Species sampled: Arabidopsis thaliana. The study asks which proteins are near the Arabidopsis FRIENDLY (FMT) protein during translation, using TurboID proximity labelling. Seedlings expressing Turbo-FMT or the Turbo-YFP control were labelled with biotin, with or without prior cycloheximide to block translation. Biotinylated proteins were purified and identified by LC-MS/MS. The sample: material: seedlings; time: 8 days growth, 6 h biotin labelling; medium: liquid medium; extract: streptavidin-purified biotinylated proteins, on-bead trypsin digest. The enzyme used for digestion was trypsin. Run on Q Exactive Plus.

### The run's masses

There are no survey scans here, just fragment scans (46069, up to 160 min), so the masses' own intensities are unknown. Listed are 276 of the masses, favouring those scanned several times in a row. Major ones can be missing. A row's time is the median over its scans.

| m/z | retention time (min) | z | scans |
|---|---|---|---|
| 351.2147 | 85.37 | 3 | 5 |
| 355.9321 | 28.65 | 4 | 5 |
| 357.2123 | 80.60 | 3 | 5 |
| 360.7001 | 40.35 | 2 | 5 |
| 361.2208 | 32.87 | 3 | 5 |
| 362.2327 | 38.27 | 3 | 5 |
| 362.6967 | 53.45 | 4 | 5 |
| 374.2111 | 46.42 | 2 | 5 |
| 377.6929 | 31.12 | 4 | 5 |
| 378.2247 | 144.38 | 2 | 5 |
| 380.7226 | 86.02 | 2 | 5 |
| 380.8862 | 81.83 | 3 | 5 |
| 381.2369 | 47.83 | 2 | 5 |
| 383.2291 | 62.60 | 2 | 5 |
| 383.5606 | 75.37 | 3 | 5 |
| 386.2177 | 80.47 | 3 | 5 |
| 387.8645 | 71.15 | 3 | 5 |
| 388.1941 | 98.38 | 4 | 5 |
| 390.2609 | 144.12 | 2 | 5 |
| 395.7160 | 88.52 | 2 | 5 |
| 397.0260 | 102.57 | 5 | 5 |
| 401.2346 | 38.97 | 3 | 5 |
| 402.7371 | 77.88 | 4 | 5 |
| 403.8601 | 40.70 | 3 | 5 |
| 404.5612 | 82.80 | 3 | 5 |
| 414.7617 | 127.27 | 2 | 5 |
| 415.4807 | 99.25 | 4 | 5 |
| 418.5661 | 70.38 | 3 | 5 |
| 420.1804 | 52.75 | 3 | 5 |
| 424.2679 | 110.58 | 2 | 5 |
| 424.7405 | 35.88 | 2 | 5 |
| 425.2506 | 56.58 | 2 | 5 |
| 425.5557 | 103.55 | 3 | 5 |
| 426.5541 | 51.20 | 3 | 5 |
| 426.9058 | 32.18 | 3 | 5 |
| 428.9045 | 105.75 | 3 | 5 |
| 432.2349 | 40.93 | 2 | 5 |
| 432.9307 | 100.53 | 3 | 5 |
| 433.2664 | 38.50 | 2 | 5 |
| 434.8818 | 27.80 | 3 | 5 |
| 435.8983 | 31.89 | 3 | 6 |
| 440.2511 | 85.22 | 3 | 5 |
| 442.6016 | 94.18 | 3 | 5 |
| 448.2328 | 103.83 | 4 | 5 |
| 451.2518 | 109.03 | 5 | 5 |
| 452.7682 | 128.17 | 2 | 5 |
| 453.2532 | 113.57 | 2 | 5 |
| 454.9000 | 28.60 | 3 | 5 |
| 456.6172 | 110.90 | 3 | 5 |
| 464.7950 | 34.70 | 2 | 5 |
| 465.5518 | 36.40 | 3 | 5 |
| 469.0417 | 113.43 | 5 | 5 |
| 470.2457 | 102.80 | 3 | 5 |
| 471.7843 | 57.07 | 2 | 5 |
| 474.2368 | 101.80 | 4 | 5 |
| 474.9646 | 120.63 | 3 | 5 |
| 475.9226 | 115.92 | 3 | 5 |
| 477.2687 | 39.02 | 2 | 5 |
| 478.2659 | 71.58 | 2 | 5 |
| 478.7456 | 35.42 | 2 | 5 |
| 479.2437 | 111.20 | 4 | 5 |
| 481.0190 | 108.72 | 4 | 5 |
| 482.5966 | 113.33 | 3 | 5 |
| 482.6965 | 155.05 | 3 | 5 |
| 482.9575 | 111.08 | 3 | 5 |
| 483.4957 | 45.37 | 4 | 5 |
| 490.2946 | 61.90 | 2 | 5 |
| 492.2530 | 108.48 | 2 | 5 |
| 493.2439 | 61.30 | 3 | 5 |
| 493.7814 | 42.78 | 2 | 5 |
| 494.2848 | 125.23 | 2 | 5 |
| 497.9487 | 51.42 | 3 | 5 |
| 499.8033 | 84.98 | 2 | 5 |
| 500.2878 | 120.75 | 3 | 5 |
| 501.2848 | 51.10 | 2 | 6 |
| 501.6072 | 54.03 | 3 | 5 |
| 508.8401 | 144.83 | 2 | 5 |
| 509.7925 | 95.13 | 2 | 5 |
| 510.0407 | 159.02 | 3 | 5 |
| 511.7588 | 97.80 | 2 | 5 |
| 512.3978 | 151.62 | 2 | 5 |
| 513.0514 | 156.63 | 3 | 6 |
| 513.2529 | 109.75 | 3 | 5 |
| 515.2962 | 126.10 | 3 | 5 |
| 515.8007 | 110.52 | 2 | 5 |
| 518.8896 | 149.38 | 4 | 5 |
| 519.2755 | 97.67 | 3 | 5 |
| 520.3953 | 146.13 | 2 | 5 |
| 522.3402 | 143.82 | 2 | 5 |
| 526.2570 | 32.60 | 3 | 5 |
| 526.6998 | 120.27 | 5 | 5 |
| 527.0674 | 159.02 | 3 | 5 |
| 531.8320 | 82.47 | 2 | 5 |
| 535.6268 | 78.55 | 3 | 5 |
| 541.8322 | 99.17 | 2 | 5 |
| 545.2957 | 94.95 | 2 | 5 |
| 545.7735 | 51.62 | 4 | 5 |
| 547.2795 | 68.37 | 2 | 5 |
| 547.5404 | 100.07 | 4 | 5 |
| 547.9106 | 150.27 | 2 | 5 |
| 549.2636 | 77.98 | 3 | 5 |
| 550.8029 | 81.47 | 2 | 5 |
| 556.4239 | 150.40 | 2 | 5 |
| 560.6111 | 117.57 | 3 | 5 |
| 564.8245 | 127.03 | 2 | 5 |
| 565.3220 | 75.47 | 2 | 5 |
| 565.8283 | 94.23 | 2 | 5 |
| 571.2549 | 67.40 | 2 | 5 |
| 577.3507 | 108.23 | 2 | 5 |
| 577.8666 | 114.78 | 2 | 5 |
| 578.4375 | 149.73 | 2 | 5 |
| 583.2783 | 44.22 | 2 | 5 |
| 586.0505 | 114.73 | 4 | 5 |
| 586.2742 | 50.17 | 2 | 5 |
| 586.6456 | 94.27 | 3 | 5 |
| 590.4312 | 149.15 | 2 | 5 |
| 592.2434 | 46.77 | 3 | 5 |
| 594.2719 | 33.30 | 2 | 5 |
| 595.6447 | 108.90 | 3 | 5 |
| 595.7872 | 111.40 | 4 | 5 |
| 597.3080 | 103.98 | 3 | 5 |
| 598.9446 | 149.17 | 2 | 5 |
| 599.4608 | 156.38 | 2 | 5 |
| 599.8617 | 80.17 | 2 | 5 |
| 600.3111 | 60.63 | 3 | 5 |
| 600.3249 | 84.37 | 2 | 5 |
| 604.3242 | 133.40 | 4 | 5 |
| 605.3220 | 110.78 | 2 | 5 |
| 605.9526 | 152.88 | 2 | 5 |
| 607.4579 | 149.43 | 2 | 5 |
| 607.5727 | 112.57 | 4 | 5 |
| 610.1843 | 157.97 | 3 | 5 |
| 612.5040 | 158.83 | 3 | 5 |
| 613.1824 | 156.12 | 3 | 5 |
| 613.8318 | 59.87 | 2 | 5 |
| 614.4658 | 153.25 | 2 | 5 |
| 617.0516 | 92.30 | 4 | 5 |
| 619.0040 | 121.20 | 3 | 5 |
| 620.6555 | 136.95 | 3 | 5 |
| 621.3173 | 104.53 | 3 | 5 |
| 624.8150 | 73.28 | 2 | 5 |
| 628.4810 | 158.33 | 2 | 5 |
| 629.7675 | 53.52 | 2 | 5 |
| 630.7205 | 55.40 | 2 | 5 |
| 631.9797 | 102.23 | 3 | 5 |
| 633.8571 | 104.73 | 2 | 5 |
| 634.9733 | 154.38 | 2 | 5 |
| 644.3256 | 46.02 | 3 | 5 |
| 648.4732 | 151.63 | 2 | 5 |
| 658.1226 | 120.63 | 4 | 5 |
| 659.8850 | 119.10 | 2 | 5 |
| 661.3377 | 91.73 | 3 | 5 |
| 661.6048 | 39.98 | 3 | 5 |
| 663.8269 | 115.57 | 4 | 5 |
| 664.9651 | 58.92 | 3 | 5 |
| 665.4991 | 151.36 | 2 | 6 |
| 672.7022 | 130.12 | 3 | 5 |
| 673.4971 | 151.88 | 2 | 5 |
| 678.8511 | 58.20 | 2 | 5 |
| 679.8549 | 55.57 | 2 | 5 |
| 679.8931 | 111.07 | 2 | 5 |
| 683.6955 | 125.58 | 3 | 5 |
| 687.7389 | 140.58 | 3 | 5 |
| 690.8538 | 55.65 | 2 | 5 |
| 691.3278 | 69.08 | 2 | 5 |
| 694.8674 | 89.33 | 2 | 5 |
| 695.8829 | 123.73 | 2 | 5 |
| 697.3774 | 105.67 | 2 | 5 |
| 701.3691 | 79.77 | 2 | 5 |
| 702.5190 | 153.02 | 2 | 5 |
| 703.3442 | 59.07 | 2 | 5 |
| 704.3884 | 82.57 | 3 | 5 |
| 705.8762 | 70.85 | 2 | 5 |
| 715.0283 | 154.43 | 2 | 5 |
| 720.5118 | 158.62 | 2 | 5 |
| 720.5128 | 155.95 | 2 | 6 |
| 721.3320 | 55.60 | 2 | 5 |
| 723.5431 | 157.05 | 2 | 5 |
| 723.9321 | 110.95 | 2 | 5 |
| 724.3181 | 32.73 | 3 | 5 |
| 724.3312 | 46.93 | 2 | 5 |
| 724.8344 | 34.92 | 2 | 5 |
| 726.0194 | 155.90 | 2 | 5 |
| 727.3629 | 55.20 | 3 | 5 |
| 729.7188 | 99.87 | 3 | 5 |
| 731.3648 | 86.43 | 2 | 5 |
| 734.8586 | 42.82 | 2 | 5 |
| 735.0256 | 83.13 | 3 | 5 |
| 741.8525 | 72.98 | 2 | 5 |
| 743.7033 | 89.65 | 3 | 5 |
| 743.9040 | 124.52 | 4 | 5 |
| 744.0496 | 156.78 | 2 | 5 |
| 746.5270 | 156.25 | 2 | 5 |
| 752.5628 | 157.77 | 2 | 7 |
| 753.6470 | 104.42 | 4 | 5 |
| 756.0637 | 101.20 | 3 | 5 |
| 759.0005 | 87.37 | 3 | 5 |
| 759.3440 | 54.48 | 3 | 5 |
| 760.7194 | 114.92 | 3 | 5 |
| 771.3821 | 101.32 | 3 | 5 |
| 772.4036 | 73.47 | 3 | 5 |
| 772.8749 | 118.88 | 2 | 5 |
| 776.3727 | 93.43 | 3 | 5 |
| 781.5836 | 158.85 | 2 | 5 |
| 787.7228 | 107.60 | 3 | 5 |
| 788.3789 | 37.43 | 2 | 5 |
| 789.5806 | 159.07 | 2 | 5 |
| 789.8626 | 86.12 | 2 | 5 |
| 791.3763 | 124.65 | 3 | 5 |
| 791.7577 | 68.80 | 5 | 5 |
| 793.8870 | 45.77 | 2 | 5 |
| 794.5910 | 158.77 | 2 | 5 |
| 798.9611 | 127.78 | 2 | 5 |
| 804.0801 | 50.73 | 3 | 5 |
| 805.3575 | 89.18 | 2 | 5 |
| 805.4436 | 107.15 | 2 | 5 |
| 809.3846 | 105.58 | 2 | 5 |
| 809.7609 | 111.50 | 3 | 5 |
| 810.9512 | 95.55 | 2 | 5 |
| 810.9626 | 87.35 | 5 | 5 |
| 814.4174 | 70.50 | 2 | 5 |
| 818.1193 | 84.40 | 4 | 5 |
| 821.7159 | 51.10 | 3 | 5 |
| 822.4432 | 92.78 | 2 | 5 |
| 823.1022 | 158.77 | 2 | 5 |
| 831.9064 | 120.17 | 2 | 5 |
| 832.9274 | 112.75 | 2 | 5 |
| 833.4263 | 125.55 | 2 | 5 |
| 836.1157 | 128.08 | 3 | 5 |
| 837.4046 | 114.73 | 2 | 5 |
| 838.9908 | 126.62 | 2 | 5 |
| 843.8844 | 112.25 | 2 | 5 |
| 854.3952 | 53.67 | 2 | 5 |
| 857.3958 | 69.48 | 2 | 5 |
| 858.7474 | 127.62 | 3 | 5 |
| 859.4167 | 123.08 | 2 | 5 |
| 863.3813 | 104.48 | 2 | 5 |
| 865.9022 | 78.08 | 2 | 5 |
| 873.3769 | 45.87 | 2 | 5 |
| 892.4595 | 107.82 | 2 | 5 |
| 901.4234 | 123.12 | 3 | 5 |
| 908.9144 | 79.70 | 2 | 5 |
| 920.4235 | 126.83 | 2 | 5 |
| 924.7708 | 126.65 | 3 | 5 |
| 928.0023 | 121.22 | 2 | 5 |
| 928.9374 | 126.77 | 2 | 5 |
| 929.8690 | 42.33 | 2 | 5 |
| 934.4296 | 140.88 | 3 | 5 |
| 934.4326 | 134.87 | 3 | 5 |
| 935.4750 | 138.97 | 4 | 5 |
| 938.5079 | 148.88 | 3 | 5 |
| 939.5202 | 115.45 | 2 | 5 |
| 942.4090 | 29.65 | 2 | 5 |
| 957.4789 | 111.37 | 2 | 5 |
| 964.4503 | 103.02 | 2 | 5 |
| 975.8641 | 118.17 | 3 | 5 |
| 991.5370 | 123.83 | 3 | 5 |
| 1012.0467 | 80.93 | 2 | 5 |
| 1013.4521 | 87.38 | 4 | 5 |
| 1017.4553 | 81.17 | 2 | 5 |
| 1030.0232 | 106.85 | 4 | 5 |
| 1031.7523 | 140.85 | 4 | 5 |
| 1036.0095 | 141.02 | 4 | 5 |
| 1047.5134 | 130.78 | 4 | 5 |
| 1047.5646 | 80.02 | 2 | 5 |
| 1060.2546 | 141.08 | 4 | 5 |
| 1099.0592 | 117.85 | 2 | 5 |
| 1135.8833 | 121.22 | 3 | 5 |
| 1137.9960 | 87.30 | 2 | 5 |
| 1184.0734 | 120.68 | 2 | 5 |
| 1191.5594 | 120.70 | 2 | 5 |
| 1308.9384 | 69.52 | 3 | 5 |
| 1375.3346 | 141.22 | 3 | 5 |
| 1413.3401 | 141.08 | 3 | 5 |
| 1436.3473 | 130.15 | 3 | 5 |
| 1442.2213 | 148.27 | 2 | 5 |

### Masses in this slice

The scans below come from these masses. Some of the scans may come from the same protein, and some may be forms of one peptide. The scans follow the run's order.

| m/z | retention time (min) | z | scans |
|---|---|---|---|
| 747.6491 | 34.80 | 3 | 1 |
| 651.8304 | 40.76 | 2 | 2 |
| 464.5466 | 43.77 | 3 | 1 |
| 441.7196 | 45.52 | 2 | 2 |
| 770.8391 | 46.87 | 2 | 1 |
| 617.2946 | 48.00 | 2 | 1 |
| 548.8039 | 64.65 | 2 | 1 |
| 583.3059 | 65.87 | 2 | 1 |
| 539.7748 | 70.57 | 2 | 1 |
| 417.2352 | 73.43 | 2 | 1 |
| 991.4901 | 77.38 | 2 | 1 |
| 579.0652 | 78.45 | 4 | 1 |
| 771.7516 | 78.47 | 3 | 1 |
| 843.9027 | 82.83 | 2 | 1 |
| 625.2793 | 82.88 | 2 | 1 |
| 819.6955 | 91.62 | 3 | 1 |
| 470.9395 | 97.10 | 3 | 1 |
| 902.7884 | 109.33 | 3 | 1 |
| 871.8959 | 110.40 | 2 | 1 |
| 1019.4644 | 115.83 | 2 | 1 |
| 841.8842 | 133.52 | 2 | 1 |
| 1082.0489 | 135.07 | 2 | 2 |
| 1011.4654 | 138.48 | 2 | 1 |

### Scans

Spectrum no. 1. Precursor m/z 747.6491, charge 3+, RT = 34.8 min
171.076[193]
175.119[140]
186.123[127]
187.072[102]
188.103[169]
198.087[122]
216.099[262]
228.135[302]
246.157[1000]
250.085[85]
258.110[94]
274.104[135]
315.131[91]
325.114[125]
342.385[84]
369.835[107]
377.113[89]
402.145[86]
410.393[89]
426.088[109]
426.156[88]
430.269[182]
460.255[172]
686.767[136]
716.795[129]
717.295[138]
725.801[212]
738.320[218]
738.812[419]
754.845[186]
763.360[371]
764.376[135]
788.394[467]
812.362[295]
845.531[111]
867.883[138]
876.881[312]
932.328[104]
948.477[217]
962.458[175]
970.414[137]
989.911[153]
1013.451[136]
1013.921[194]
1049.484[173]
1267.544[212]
Likeliest peptide: QSSGEEDSEQSEGKTSDVDAR 90%
From: Calcium-binding EF hand family protein (AN1_LOCUS2300, A0A654ECX6)
Peak annotations: y1 = 175.119, int(GK) = 186.123, int(GE) = 187.072, a2 = 188.103, b2-18 = 198.087, b2 = 216.099, y2 = 246.157, int(SGE) = 274.104, y4 = 460.255, y14^2 = 754.845, y7 = 763.360, y15^2 = 812.362, y16-18^2 = 867.883, y16^2 = 876.881, y9 = 948.477
Probably co-isolated: AADSTSSSPSVASGDR [z=2] - b3 = 258.110, y8 = 788.394, y10 = 962.458, y11 = 1049.484

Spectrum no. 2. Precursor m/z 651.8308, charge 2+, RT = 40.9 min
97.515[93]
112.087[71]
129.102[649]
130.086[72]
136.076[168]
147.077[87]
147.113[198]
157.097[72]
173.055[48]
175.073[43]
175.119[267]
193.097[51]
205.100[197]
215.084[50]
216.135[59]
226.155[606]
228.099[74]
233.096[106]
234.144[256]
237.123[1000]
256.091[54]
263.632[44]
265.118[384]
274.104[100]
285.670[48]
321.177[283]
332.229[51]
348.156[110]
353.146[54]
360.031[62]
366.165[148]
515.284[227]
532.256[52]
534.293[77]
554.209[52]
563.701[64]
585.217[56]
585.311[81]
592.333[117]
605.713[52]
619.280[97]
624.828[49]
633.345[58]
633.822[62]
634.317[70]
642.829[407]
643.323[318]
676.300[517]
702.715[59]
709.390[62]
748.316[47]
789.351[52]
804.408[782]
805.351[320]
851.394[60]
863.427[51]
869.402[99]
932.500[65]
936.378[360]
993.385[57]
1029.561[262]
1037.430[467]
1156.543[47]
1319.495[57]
Likeliest peptide: no reliable match

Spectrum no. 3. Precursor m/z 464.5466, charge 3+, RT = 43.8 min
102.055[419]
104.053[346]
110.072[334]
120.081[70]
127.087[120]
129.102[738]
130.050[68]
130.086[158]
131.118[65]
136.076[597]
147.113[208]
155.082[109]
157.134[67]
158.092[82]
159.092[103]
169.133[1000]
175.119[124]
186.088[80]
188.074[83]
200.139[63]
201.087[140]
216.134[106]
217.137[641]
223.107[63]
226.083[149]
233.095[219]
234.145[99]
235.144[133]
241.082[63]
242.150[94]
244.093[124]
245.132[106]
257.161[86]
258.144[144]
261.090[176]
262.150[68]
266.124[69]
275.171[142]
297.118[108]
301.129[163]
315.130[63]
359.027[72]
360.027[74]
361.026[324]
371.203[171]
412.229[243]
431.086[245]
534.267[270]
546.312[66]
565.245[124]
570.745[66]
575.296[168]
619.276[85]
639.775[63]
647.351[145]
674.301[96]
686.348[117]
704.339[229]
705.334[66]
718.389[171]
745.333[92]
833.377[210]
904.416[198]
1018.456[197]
Likeliest peptide: LMENAEEYHQK 99%
From: Protein ecdysoneless homolog (At5g65490, Q9LSM5)
Peak annotations: immonium E = 102.055, immonium M = 104.053, immonium H = 110.072, y1-18 = 129.102, y1-17 = 130.086, immonium Y = 136.076, y1 = 147.113, a2 = 217.137, b2 = 245.132, y2-18 = 257.161, y2-17 = 258.144, y2 = 275.171, int(ENA-18) = 297.118, int(ENA) = 315.130, y3 = 412.229, y9-18^2 = 565.245, y4 = 575.296, y10^2 = 639.775, y5 = 704.339, y6 = 833.377, y7 = 904.416, y8 = 1018.456

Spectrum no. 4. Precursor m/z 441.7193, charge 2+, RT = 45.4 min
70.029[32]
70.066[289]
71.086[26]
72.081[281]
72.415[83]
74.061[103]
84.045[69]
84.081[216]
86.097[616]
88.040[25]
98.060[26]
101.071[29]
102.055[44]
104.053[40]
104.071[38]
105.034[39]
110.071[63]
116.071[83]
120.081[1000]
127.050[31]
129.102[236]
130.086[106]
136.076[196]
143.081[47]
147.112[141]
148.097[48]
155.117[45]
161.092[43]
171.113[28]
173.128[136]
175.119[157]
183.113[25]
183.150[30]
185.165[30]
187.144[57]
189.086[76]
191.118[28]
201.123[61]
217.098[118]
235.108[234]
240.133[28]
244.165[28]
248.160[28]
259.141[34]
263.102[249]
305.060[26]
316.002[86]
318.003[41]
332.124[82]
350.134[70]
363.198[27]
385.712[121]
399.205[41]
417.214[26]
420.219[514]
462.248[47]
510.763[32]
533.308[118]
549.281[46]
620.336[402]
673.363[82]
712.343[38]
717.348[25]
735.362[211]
Likeliest peptide: FDSIGSTR 99%
From: Calcium-binding EF hand family protein (AN1_LOCUS2300, A0A654ECX6)
Peak annotations: immonium T = 74.061, immonium L/I = 86.097, immonium D = 88.040, immonium F = 120.081, int(ST-28) = 161.092, int(IG) = 171.113, int(SI-28) = 173.128, y1 = 175.119, int(SI-18) = 183.113, int(ST) = 189.086, int(SI) = 201.123, a2 = 235.108, y2-17 = 259.141, b2 = 263.102, b3-18 = 332.124, b3 = 350.134, y3 = 363.198, y4 = 420.219, y5 = 533.308, y6 = 620.336, y7-18 = 717.348, y7 = 735.362

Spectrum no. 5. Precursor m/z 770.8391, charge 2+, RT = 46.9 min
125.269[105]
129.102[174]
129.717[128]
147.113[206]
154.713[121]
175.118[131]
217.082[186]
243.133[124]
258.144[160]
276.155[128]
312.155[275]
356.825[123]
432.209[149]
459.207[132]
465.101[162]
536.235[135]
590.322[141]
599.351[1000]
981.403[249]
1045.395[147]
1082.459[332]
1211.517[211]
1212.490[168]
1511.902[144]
Likeliest peptide: DTIETSKDDMEEK 99%
From: hypothetical protein (AT9943_LOCUS21765, A0A7G2FJE9)
Peak annotations: y1-18 = 129.102, y1 = 147.113, b2 = 217.082, int(IE) = 243.133, y2-18 = 258.144, y2 = 276.155, b3-18 = 312.155, int(TSKD) = 432.209, b4 = 459.207, y4 = 536.235, y8 = 981.403, y9 = 1082.459, y10 = 1211.517

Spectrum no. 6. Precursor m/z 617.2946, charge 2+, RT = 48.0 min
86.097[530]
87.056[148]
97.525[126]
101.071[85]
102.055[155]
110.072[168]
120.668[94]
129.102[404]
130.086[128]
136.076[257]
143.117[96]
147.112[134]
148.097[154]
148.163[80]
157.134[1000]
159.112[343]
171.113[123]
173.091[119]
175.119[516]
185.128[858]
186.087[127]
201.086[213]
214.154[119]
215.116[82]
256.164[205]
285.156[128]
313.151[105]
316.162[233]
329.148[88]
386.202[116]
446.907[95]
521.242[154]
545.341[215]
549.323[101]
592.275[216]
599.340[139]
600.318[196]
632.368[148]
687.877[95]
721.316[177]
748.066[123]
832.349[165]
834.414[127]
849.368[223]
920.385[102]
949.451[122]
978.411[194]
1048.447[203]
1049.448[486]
Likeliest peptide: ALAEQEANMEK 99%
From: ELKS/Rab6-interacting/CAST family protein (At1g03290, Q9ZVT0)
Peak annotations: immonium L/I = 86.097, immonium N = 87.056, immonium Q = 101.071, immonium E = 102.055, y1-18 = 129.102, y1-17 = 130.086, y1 = 147.112, a2 = 157.134, int(AE-28) = 173.091, b2 = 185.128, int(AN) = 186.087, int(AE) = 201.086, b3 = 256.164, y4 = 521.242, y5 = 592.275, y6 = 721.316, y7-17 = 832.349, y7 = 849.368, y8 = 978.411, y9 = 1049.448

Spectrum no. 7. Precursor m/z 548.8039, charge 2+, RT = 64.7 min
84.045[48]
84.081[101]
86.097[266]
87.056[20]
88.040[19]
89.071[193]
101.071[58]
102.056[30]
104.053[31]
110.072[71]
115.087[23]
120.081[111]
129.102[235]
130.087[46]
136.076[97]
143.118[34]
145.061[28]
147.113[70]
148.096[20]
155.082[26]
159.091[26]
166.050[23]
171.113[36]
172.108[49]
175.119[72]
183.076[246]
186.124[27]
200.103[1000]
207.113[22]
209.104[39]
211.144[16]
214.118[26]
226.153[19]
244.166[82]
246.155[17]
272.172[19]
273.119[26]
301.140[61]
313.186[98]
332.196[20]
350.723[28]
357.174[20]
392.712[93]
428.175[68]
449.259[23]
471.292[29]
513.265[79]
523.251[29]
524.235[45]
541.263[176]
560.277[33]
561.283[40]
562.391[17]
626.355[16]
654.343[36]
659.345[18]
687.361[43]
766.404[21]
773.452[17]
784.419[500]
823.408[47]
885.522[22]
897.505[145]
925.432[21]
Likeliest peptide: AQLPSENLPK 99%
From: Magnesium protoporphyrin IX methyltransferase, chloroplastic (CHLM, Q9SW18)
Peak annotations: immonium E-18 = 84.045, immonium K-17 = 84.081, immonium L/I = 86.097, immonium N = 87.056, immonium Q = 101.071, immonium E = 102.056, y1-18 = 129.102, y1-17 = 130.087, y1 = 147.113, a2 = 172.108, b2-17 = 183.076, b2 = 200.103, int(LP) = 211.144, y2-18 = 226.153, y2 = 244.166, b3 = 313.186, int(ENL) = 357.174, y7^2 = 392.712, int(PSEN) = 428.175, y8^2 = 449.259, y4 = 471.292, int(PSENL) = 541.263, y6 = 687.361, y7-18 = 766.404, y7 = 784.419, y8 = 897.505

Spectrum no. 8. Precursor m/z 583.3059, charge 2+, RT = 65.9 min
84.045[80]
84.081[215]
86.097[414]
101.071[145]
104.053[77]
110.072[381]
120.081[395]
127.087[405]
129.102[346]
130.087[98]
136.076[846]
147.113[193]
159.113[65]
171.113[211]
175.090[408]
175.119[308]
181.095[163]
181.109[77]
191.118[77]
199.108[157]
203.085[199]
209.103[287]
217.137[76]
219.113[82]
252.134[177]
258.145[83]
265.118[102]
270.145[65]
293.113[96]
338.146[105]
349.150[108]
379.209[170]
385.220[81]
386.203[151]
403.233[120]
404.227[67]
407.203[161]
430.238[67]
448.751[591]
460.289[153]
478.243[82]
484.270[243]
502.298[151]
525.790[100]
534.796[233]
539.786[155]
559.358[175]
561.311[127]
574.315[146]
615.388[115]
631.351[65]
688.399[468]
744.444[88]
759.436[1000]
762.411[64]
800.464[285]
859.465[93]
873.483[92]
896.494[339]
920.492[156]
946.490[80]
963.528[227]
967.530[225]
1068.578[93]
Likeliest peptide: AMYGQLVQQK 99%
From: Protein ecdysoneless homolog (At5g65490, Q9LSM5)
Peak annotations: immonium Q-17 = 84.045, immonium K-17 = 84.081, immonium L/I = 86.097, immonium Q = 101.071, immonium M = 104.053, y1-18 = 129.102, y1-17 = 130.087, immonium Y = 136.076, y1 = 147.113, a2 = 175.090, b2 = 203.085, y2-17 = 258.145, int(YGQ) = 349.150, y3-18 = 385.220, y3-17 = 386.203, y3 = 403.233, y4 = 502.298, y5 = 615.388, y7 = 800.464, y8 = 963.528

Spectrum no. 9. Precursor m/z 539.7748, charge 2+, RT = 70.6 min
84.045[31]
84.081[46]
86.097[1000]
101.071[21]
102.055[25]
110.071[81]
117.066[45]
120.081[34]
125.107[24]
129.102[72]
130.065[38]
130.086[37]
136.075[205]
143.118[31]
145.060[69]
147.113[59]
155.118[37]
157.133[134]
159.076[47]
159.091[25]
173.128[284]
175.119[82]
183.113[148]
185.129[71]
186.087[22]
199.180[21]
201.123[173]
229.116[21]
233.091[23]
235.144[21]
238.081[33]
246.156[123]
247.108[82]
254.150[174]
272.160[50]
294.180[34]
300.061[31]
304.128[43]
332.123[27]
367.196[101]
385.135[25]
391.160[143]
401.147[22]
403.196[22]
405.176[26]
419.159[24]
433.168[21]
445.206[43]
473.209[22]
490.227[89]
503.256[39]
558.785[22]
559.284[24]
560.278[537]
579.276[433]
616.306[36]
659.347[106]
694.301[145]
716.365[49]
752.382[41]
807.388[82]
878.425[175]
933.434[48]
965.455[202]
Likeliest peptide: LSAIDPDGYK 99%
From: hypothetical protein (AXX17_At3g07450, A0A384LA38)
Peak annotations: immonium K-17 = 84.081, immonium L/I = 86.097, y1-18 = 129.102, y1-17 = 130.086, immonium Y = 136.075, y1 = 147.113, int(AI-28) = 157.133, int(SA) = 159.076, a2 = 173.128, b2-18 = 183.113, int(AI) = 185.129, b2 = 201.123, int(ID) = 229.116, b3-18 = 254.150, b3 = 272.160, y3 = 367.196, int(DPDG) = 385.135, int(PDGY) = 433.168, y5 = 579.276, y6 = 694.301, y7 = 807.388, y8 = 878.425, y9 = 965.455

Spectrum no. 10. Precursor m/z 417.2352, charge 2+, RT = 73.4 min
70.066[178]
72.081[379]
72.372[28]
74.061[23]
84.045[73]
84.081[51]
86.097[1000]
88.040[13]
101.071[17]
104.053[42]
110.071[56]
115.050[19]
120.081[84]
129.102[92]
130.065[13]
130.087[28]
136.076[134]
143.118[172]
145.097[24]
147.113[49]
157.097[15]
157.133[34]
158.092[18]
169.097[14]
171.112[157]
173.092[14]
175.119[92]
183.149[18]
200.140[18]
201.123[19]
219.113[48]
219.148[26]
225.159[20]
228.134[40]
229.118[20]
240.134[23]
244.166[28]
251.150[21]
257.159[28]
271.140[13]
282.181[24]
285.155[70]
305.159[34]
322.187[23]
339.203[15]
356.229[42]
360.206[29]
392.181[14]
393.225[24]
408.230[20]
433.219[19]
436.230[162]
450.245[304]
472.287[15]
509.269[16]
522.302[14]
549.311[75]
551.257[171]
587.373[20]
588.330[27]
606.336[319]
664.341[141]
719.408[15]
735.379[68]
Likeliest peptide: GGLGVGAFR 99%
From: Small ribosomal subunit protein eS19z (RPS19A, Q9SGA6) (or a close relative)
Peak annotations: immonium V = 72.081, immonium L/I = 86.097, b2 = 115.050, immonium F = 120.081, int(GV-28) = 129.102, int(GL-28) = 143.118, int(GV) = 157.097, y1-17 = 158.092, int(GL) = 171.112, y1 = 175.119, a3 = 200.140, int(AF) = 219.113, b3 = 228.134, a4 = 257.159, b4 = 285.155, y2-17 = 305.159, y2 = 322.187, y3 = 393.225, precursor-18^2 = 408.230, y4-17 = 433.219, y4 = 450.245, y5 = 549.311, y6 = 606.336

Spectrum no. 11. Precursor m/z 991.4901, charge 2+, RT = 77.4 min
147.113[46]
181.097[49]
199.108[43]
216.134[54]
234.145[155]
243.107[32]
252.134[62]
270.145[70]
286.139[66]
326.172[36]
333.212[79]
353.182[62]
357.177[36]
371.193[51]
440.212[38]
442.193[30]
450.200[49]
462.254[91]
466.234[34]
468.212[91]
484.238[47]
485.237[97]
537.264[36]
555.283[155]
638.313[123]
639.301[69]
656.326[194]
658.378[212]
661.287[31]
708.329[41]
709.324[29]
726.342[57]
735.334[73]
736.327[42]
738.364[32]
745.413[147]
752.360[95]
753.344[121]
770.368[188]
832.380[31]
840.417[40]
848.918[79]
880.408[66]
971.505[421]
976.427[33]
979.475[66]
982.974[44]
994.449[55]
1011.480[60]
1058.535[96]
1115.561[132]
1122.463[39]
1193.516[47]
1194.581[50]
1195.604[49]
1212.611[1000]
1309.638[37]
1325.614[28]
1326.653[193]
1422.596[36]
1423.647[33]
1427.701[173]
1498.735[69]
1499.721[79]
Likeliest peptide: LGDPTATNPGSPESPVEVSK 99%
From: hypothetical protein (AT9943_LOCUS13791, A0A7G2EVJ2)
Peak annotations: y1 = 147.113, int(PT-18) = 181.097, int(PT) = 199.108, y2-18 = 216.134, y2 = 234.145, int(PTA-18) = 252.134, int(PTA) = 270.145, b3 = 286.139, int(PVE) = 326.172, y3 = 333.212, int(PTAT) = 371.193, y4 = 462.254, b5-18 = 466.234, int(PGSPE) = 468.212, b5 = 484.238, int(PTATN) = 485.237, b6-18 = 537.264, b6 = 555.283, b7-18 = 638.313, int(PESPVE) = 639.301, b7 = 656.326, y6 = 658.378, y7 = 745.413, b8-18 = 752.360, b8-17 = 753.344, b8 = 770.368, y17-17^2 = 840.417, y17^2 = 848.918, y9 = 971.505, precursor-17^2 = 982.974, b11-17 = 994.449, b11 = 1011.480, y10 = 1058.535, y11 = 1115.561, y12 = 1212.611, y13-17 = 1309.638, y13 = 1326.653, y14 = 1427.701, y15 = 1498.735

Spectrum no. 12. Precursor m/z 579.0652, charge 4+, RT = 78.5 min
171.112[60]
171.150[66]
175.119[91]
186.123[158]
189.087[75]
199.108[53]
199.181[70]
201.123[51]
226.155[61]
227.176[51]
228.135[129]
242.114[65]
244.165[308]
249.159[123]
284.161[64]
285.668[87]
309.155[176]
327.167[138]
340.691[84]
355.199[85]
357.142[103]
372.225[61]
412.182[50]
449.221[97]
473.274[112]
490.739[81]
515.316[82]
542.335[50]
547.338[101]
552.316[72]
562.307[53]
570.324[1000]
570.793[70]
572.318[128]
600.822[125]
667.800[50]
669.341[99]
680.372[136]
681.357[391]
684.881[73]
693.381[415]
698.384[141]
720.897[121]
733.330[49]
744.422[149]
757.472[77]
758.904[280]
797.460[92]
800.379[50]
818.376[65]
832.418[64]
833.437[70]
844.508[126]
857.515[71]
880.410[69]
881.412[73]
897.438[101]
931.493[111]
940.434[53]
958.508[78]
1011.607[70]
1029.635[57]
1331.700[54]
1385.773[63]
Likeliest peptide: GKPPRPVPLSPSDGMVQPTQPK 90%
From: Calcium-binding EF hand family protein (AN1_LOCUS2300, A0A654ECX6)
Peak annotations: int(PT-28) = 171.112, b2 = 186.123, int(PT) = 199.108, int(LS) = 201.123, y2-18 = 226.155, y4-18^2 = 228.135, y2 = 244.165, y5^2 = 285.668, int(QPT-18) = 309.155, int(QPT) = 327.167, y6-18^2 = 340.691, y3-17 = 355.199, int(PSDG) = 357.142, y3 = 372.225, y4 = 473.274, b10^2 = 515.316, int(PPRPV) = 547.338, y5-18 = 552.316, y5 = 570.324, y6-18 = 680.372, y6-17 = 681.357, b14^2 = 693.381, y6 = 698.384, b15^2 = 758.904, y7 = 797.460, y16-17^2 = 832.418, y18-18^2 = 958.508, b10-18 = 1011.607, b10 = 1029.635, b14 = 1385.773

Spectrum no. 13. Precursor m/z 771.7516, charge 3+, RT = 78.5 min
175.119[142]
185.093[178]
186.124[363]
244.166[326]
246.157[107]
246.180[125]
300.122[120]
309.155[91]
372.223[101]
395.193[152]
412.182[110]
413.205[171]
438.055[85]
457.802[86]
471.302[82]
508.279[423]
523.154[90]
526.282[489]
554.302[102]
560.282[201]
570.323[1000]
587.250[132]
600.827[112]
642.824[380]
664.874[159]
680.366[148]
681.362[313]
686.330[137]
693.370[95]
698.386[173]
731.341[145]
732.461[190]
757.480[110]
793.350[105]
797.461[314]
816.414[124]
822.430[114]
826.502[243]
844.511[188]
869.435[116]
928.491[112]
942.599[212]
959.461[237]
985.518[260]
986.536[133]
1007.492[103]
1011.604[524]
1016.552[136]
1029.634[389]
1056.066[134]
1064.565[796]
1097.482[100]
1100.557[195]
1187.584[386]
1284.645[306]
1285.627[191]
Same neutral mass as scan 12, in a different charge state and at about the same time. Recurring here: that scan's b2, b10, b14^2, y2, y3, y5, y6 and y7.
Likeliest peptide: GKPPRPVPLSPSDGMVQPTQPK 99%
From: Calcium-binding EF hand family protein (AN1_LOCUS2300, A0A654ECX6)
Peak annotations: int(SP) = 185.093, b2 = 186.124, y2 = 244.166, int(PSD) = 300.122, y3 = 372.223, y5 = 570.323, int(PSDGMV) = 587.250, y12^2 = 642.824, b13^2 = 664.874, y6-18 = 680.366, y6-17 = 681.362, y13^2 = 686.330, b14^2 = 693.370, y6 = 698.386, b7 = 732.461, y7 = 797.461, y8 = 928.491, b9 = 942.599, y9 = 985.518, b10-18 = 1011.604, b10 = 1029.634, y20-17^2 = 1056.066, y20^2 = 1064.565, y10 = 1100.557, y11 = 1187.584, y12 = 1284.645

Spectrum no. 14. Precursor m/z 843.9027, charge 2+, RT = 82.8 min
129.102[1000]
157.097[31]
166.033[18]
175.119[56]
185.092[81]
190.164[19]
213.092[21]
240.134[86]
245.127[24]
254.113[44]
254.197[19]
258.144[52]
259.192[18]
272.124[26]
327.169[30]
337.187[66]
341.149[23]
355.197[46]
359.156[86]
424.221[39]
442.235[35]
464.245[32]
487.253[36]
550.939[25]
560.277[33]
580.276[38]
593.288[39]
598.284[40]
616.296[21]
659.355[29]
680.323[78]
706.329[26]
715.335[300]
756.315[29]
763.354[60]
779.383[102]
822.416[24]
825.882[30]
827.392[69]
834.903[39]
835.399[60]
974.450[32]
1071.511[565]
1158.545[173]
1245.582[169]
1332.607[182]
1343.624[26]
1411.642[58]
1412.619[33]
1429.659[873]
Likeliest peptide: [Acetyl]-SKPSSSPFFSETTSR 99%
From: Protein ecdysoneless homolog (At5g65490, Q9LSM5)
Peak annotations: int(PS-28) = 157.097, y1 = 175.119, int(PS) = 185.092, b2-18 = 240.134, y2-17 = 245.127, int(PSS-18) = 254.113, b2 = 258.144, int(PSS) = 272.124, b3-18 = 337.187, b3 = 355.197, int(PSSS) = 359.156, b4-18 = 424.221, b4 = 442.235, y4 = 464.245, y5 = 593.288, b6-18 = 598.284, b6 = 616.296, y6 = 680.323, y13-18^2 = 706.329, y13^2 = 715.335, y14^2 = 779.383, y7 = 827.392, precursor-18^2 = 834.903, precursor-17^2 = 835.399, y8 = 974.450, y9 = 1071.511, y10 = 1158.545, y11 = 1245.582, y12 = 1332.607, y13-18 = 1411.642, y13-17 = 1412.619, y13 = 1429.659

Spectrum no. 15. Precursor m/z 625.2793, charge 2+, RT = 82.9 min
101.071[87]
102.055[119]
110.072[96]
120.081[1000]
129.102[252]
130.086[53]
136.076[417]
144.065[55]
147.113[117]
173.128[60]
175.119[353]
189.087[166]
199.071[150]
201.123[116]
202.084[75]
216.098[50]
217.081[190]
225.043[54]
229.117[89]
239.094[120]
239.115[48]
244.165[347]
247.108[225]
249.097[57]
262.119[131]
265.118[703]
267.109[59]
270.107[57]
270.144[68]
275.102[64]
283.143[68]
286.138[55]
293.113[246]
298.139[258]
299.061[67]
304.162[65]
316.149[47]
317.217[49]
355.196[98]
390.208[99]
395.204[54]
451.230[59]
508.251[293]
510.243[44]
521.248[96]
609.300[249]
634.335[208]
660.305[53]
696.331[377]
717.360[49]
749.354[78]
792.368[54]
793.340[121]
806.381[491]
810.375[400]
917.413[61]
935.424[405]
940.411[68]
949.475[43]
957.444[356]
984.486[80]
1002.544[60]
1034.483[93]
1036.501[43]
Likeliest peptide: EYFNSTGFER 99%
From: Magnesium protoporphyrin IX methyltransferase, chloroplastic (CHLM, Q9SW18)
Peak annotations: a1 = 102.055, immonium F = 120.081, immonium Y = 136.076, y1 = 175.119, int(ST) = 189.087, int(NS) = 202.084, int(FN) = 262.119, a2 = 265.118, b2-18 = 275.102, b2 = 293.113, y2 = 304.162, y3 = 451.230, y4 = 508.251, y5 = 609.300, y6 = 696.331, y7-18 = 792.368, y7-17 = 793.340, y7 = 810.375, y8-17 = 940.411, y8 = 957.444

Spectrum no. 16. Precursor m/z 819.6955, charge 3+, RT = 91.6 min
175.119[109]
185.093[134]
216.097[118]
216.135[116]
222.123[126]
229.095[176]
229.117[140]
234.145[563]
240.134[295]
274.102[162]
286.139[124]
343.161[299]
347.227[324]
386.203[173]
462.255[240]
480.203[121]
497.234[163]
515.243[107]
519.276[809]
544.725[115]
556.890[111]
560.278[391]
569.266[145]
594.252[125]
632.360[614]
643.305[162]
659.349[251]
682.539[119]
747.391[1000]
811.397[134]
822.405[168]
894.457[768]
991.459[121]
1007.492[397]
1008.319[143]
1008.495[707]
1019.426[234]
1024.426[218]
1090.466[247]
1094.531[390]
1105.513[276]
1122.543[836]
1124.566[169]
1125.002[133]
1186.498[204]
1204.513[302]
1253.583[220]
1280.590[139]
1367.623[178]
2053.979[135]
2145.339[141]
Likeliest peptide: EKQEAGSSSDANMNNFDLGDISK 99%
From: Protein ecdysoneless homolog (At5g65490, Q9LSM5)
Peak annotations: b3-17^2 = 185.093, int(AGS) = 216.097, y2-18 = 216.135, int(NN) = 229.095, int(DL) = 229.117, y2 = 234.145, b2-18 = 240.134, int(SDA) = 274.102, int(DLG) = 286.139, y3 = 347.227, b3 = 386.203, y4 = 462.255, b4-18 = 497.234, b4 = 515.243, y5 = 519.276, b12-17^2 = 594.252, y6 = 632.360, b6 = 643.305, y7 = 747.391, y8 = 894.457, y9 = 1008.495, b10 = 1019.426, b11 = 1090.466, y10-17 = 1105.513, y10 = 1122.543, b12-18 = 1186.498, b12 = 1204.513, y11 = 1253.583, y12 = 1367.623

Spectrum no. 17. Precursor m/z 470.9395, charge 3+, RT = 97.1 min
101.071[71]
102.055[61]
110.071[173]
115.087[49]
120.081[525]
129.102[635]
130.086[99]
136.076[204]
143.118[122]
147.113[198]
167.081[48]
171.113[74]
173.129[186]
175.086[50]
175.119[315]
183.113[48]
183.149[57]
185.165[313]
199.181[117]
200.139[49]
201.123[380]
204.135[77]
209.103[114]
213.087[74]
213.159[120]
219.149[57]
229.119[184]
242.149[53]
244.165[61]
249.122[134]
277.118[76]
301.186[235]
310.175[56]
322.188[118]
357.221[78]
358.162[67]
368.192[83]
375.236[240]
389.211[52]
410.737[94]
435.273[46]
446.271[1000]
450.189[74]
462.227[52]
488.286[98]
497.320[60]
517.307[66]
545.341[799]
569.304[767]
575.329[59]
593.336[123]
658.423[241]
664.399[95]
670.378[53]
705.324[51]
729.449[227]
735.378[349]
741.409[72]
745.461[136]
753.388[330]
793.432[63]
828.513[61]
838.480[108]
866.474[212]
Likeliest peptide: SRLPDPSLVASLR 99%
From: Protein ecdysoneless homolog (At5g65490, Q9LSM5)
Peak annotations: int(VA-28) = 143.118, int(VA) = 171.113, int(SL-28) = 173.129, y1 = 175.119, int(SL-18) = 183.113, int(LV-28) = 185.165, int(SL) = 201.123, int(PD) = 213.087, int(LV) = 213.159, b3 = 357.221, b7-18^2 = 368.192, y3 = 375.236, y4 = 446.271, y5 = 545.341, b5 = 569.304, y6 = 658.423, b7-18 = 735.378, y7 = 745.461, b7 = 753.388, a8 = 838.480, b8 = 866.474

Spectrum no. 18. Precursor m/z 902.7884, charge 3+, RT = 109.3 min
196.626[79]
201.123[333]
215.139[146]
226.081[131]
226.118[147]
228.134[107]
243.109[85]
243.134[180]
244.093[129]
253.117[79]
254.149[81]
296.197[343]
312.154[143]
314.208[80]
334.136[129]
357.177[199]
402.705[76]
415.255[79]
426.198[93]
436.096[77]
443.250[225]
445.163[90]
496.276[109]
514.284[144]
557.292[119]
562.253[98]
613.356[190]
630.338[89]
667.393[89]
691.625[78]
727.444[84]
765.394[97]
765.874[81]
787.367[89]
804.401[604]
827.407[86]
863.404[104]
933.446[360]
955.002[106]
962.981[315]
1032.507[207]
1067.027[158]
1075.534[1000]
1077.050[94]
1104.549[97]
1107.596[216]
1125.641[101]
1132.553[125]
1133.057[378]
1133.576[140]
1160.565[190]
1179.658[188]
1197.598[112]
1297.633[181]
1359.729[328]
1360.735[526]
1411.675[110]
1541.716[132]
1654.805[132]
Likeliest peptide: LSIENPQGTLLENHQVEPASTSWR 99%
From: Histone deacetylase 5 (HDA5, Q8RX28)
Peak annotations: b2 = 201.123, int(TL) = 215.139, int(EN-18) = 226.081, int(PQ) = 226.118, int(QV) = 228.134, int(IE) = 243.134, int(EN) = 244.093, b3-18 = 296.197, b3 = 314.208, int(IEN) = 357.177, y7^2 = 402.705, a4 = 415.255, b4 = 443.250, b5 = 557.292, b14-17^2 = 765.394, y7-17 = 787.367, y7 = 804.401, y14^2 = 827.407, y8 = 933.446, y17^2 = 962.981, y9 = 1032.507, y19-17^2 = 1067.027, y19^2 = 1075.534, y20^2 = 1132.553, y10 = 1160.565, y11 = 1297.633, y12 = 1411.675

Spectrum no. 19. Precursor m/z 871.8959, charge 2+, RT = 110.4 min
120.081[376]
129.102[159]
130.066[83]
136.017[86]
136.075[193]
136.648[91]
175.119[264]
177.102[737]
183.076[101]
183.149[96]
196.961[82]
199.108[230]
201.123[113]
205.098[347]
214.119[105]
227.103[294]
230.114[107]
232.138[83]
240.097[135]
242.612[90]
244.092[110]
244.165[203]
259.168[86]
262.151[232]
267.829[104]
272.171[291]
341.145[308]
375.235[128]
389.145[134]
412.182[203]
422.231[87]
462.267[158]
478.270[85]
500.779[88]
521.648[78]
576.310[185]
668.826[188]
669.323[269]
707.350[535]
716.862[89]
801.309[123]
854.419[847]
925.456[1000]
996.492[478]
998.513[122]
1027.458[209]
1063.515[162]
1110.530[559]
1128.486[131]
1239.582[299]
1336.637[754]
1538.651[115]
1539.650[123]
Likeliest peptide: GFSDPENAAFMNSISR 99%
From: Plant UBX domain-containing protein 5 (PUX5, Q7Y175)
Peak annotations: immonium F = 120.081, y1 = 175.119, a2 = 177.102, int(PE-28) = 199.108, int(SI) = 201.123, b2 = 205.098, int(PE) = 227.103, int(EN) = 244.092, y2 = 262.151, int(PEN) = 341.145, y3 = 375.235, b4-18 = 389.145, int(PENA) = 412.182, y4 = 462.267, y5 = 576.310, y12^2 = 668.826, y12^2 isotope = 669.323, y6 = 707.350, b8-17 = 801.309, y7 = 854.419, y8 = 925.456, y9 = 996.492, y10 = 1110.530, y11 = 1239.582, y12 = 1336.637

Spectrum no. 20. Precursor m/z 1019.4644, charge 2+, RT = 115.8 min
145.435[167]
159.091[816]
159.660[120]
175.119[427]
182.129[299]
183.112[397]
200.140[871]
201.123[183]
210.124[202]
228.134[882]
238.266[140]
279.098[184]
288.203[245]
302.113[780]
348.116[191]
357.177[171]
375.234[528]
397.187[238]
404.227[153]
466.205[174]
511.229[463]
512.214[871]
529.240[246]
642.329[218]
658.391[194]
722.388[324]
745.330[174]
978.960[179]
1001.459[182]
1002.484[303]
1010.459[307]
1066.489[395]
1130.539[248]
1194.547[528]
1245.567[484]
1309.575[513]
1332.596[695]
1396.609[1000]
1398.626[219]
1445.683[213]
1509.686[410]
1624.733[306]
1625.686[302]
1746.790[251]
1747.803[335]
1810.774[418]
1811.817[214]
Likeliest peptide: QVWDLSDQDNDSM[Oxidation]LSLR 99%
From: Calcium-binding EF hand family protein (AN1_LOCUS2300, A0A654ECX6)
Peak annotations: immonium W = 159.091, y1 = 175.119, int(LS-18) = 183.112, a2 = 200.140, int(LS) = 201.123, b2-18 = 210.124, b2 = 228.134, y2 = 288.203, int(WD) = 302.113, y3 = 375.234, b3-17 = 397.187, b4-18 = 511.229, b4-17 = 512.214, b4 = 529.240, b5 = 642.329, y6-64 = 658.391, y6 = 722.388, y9-64 = 1002.484, precursor-18^2 = 1010.459, y9 = 1066.489, y10-64 = 1130.539, y10 = 1194.547, y11-64 = 1245.567, y11 = 1309.575, y12-64 = 1332.596, y12 = 1396.609, y13-64 = 1445.683, y13 = 1509.686, y14 = 1624.733, y15-64 = 1746.790, y15-64 isotope = 1747.803, y15 = 1810.774

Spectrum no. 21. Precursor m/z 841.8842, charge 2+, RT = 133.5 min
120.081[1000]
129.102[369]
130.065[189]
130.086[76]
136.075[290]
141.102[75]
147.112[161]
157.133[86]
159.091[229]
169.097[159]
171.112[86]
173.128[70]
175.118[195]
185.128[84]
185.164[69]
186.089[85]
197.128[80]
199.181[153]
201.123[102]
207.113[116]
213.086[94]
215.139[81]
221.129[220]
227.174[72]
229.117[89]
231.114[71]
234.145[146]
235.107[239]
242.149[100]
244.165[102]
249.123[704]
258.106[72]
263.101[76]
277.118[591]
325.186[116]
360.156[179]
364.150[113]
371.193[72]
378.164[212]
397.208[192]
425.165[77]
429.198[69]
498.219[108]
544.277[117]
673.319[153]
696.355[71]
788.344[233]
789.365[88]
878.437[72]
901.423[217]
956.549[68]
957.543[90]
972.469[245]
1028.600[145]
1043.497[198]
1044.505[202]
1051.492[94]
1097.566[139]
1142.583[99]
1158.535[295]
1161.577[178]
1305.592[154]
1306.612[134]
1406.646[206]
Likeliest peptide: FETFDAALDEFYSK 99%
From: hypothetical protein (AT9943_LOCUS21765, A0A7G2FJE9)
Peak annotations: immonium F = 120.081, y1-18 = 129.102, y1-17 = 130.086, immonium Y = 136.075, y1 = 147.112, int(AL-28) = 157.133, int(AL) = 185.128, int(LD-28) = 201.123, int(LD) = 229.117, y2 = 234.145, int(FD-28) = 235.107, a2 = 249.123, int(DAA) = 258.106, int(FD) = 263.101, b2 = 277.118, b3-18 = 360.156, int(TFD) = 364.150, int(DAAL) = 371.193, b3 = 378.164, y3 = 397.208, int(ALDE) = 429.198, y4 = 544.277, y5 = 673.319, y6 = 788.344, y7 = 901.423, y8 = 972.469, y9 = 1043.497, y9 isotope = 1044.505, y10 = 1158.535, y11 = 1305.592, y12 = 1406.646

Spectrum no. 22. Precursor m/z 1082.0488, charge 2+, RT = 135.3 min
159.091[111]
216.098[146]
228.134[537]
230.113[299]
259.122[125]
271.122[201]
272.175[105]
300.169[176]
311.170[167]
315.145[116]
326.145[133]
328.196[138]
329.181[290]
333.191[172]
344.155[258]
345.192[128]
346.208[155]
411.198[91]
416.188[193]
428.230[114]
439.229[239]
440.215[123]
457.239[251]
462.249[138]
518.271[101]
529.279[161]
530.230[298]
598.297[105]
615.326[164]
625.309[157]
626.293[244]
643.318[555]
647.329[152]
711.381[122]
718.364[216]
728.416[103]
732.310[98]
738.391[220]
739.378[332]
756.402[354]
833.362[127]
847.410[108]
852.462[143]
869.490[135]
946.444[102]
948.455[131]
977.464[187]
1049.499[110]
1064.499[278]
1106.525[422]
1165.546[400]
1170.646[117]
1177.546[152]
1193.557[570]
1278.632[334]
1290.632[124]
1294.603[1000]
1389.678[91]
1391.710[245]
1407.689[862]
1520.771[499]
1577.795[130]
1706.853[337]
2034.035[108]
Likeliest peptide: INTQWLLTSWTTEANAWK 75%
Peak annotations: immonium W = 159.091, int(NT) = 216.098, b2 = 228.134, int(TQ) = 230.113, int(WL-28) = 272.175, int(WL) = 300.169, b3-18 = 311.170, int(QW) = 315.145, int(NTQ-18) = 326.145, b3 = 329.181, y2 = 333.191, int(NTQ) = 344.155, int(QWL) = 428.230, b4-18 = 439.229, b4-17 = 440.215, b4 = 457.239, y4 = 518.271, int(TQWL) = 529.279, a5 = 615.326, b5-18 = 625.309, b5-17 = 626.293, b5 = 643.318, b6-18 = 738.391, b6-17 = 739.378, b6 = 756.402, b7-17 = 852.462, b7 = 869.490, y9 = 1106.525, y10 = 1193.557, y11 = 1294.603, y12-18 = 1389.678, y12 = 1407.689, y13 = 1520.771, y14 = 1706.853

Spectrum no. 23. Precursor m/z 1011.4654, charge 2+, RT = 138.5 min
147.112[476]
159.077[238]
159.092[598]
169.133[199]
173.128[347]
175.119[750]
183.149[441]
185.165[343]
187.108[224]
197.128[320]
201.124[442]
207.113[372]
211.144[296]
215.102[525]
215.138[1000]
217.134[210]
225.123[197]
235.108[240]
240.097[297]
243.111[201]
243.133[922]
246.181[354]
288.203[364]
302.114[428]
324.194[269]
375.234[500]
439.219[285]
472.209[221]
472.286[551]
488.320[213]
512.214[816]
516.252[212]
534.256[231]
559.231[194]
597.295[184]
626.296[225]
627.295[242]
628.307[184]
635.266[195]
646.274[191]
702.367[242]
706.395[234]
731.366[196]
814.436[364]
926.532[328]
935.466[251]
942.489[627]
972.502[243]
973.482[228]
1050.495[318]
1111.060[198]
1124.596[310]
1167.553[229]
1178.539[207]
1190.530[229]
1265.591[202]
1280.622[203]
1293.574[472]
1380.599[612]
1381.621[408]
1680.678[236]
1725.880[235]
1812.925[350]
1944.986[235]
Against scan 20, this peptide measures about 16.00 Da lighter. The peaks in common include scan 20's y1, y2 and y3. Moved by the same mass: scan 20's y6 to 706.395, y9 to 1050.495, y10 to 1178.539, y11 to 1293.574, y12 to 1380.599.
Likeliest peptide: QVWDLSDQDNDSMLSLR 99%
From: Calcium-binding EF hand family protein (AN1_LOCUS2300, A0A654ECX6)
Peak annotations: immonium W = 159.092, y1 = 175.119, y2 = 288.203, y3 = 375.234, y4 = 488.320, b4-17 = 512.214, y6 = 706.395, y8 = 935.466, y9 = 1050.495, y10 = 1178.539, y11 = 1293.574, y12 = 1380.599

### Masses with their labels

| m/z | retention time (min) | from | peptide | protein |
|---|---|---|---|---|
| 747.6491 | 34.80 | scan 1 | QSSGEEDSEQSEGKTSDVDAR | Calcium-binding EF hand family protein (A0A654ECX6) |
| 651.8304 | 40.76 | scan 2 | no label | - |
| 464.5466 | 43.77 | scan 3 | LMENAEEYHQK | At5g65490 |
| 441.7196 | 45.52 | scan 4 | FDSIGSTR | Calcium-binding EF hand family protein (A0A654ECX6) |
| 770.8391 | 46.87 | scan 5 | DTIETSKDDMEEK | hypothetical protein (A0A7G2FJE9) |
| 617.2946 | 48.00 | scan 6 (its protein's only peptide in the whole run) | ALAEQEANMEK | ELKS/Rab6-interacting/CAST family protein (Q9ZVT0) (rests on one peptide) |
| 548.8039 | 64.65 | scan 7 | AQLPSENLPK | CHLM |
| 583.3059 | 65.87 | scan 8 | AMYGQLVQQK | At5g65490 |
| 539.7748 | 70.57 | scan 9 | LSAIDPDGYK | hypothetical protein (A0A384LA38) |
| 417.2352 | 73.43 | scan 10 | GGLGVGAFR | RPS19A (or a close relative) |
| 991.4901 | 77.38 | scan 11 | LGDPTATNPGSPESPVEVSK | hypothetical protein (A0A7G2EVJ2) |
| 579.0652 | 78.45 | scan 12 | GKPPRPVPLSPSDGMVQPTQPK | Calcium-binding EF hand family protein (A0A654ECX6) |
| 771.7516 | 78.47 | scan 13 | GKPPRPVPLSPSDGMVQPTQPK | Calcium-binding EF hand family protein (A0A654ECX6) |
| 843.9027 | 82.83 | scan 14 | [Acetyl]-SKPSSSPFFSETTSR | At5g65490 |
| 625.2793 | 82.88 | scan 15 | EYFNSTGFER | CHLM |
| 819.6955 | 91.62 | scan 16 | EKQEAGSSSDANMNNFDLGDISK | At5g65490 |
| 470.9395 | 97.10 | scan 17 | SRLPDPSLVASLR | At5g65490 |
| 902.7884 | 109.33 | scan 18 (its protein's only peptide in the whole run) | LSIENPQGTLLENHQVEPASTSWR | HDA5 (rests on one peptide) |
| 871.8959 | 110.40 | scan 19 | GFSDPENAAFMNSISR | PUX5 |
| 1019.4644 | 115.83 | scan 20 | QVWDLSDQDNDSM[Oxidation]LSLR | Calcium-binding EF hand family protein (A0A654ECX6) |
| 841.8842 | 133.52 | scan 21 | FETFDAALDEFYSK | hypothetical protein (A0A7G2FJE9) |
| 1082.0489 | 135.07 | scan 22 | INTQWLLTSWTTEANAWK (uncertain) | - |
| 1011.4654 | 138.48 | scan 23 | QVWDLSDQDNDSMLSLR | Calcium-binding EF hand family protein (A0A654ECX6) |

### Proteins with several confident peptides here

- Scans 1, 4, 12, 13, 20 and 23: 4 peptides of Calcium-binding EF hand family protein (AN1_LOCUS2300, A0A654ECX6). These scans cover residues 464-480, 551-572, 857-877 and 1200-1207 of its 1248 residues.
- Scans 3, 8, 14, 16 and 17: 5 peptides of Protein ecdysoneless homolog (At5g65490, Q9LSM5). These scans cover residues 2-16, 158-170, 269-278, 354-364 and 442-464 of its 643 residues.
- Scans 5 and 21: 2 peptides of hypothetical protein (AT9943_LOCUS21765, A0A7G2FJE9). These scans cover residues 318-331 and 766-778 of its 1366 residues.
- Scans 7 and 15: 2 peptides of Magnesium protoporphyrin IX methyltransferase, chloroplastic (CHLM, Q9SW18). These scans cover residues 95-104 and 188-197 of its 312 residues.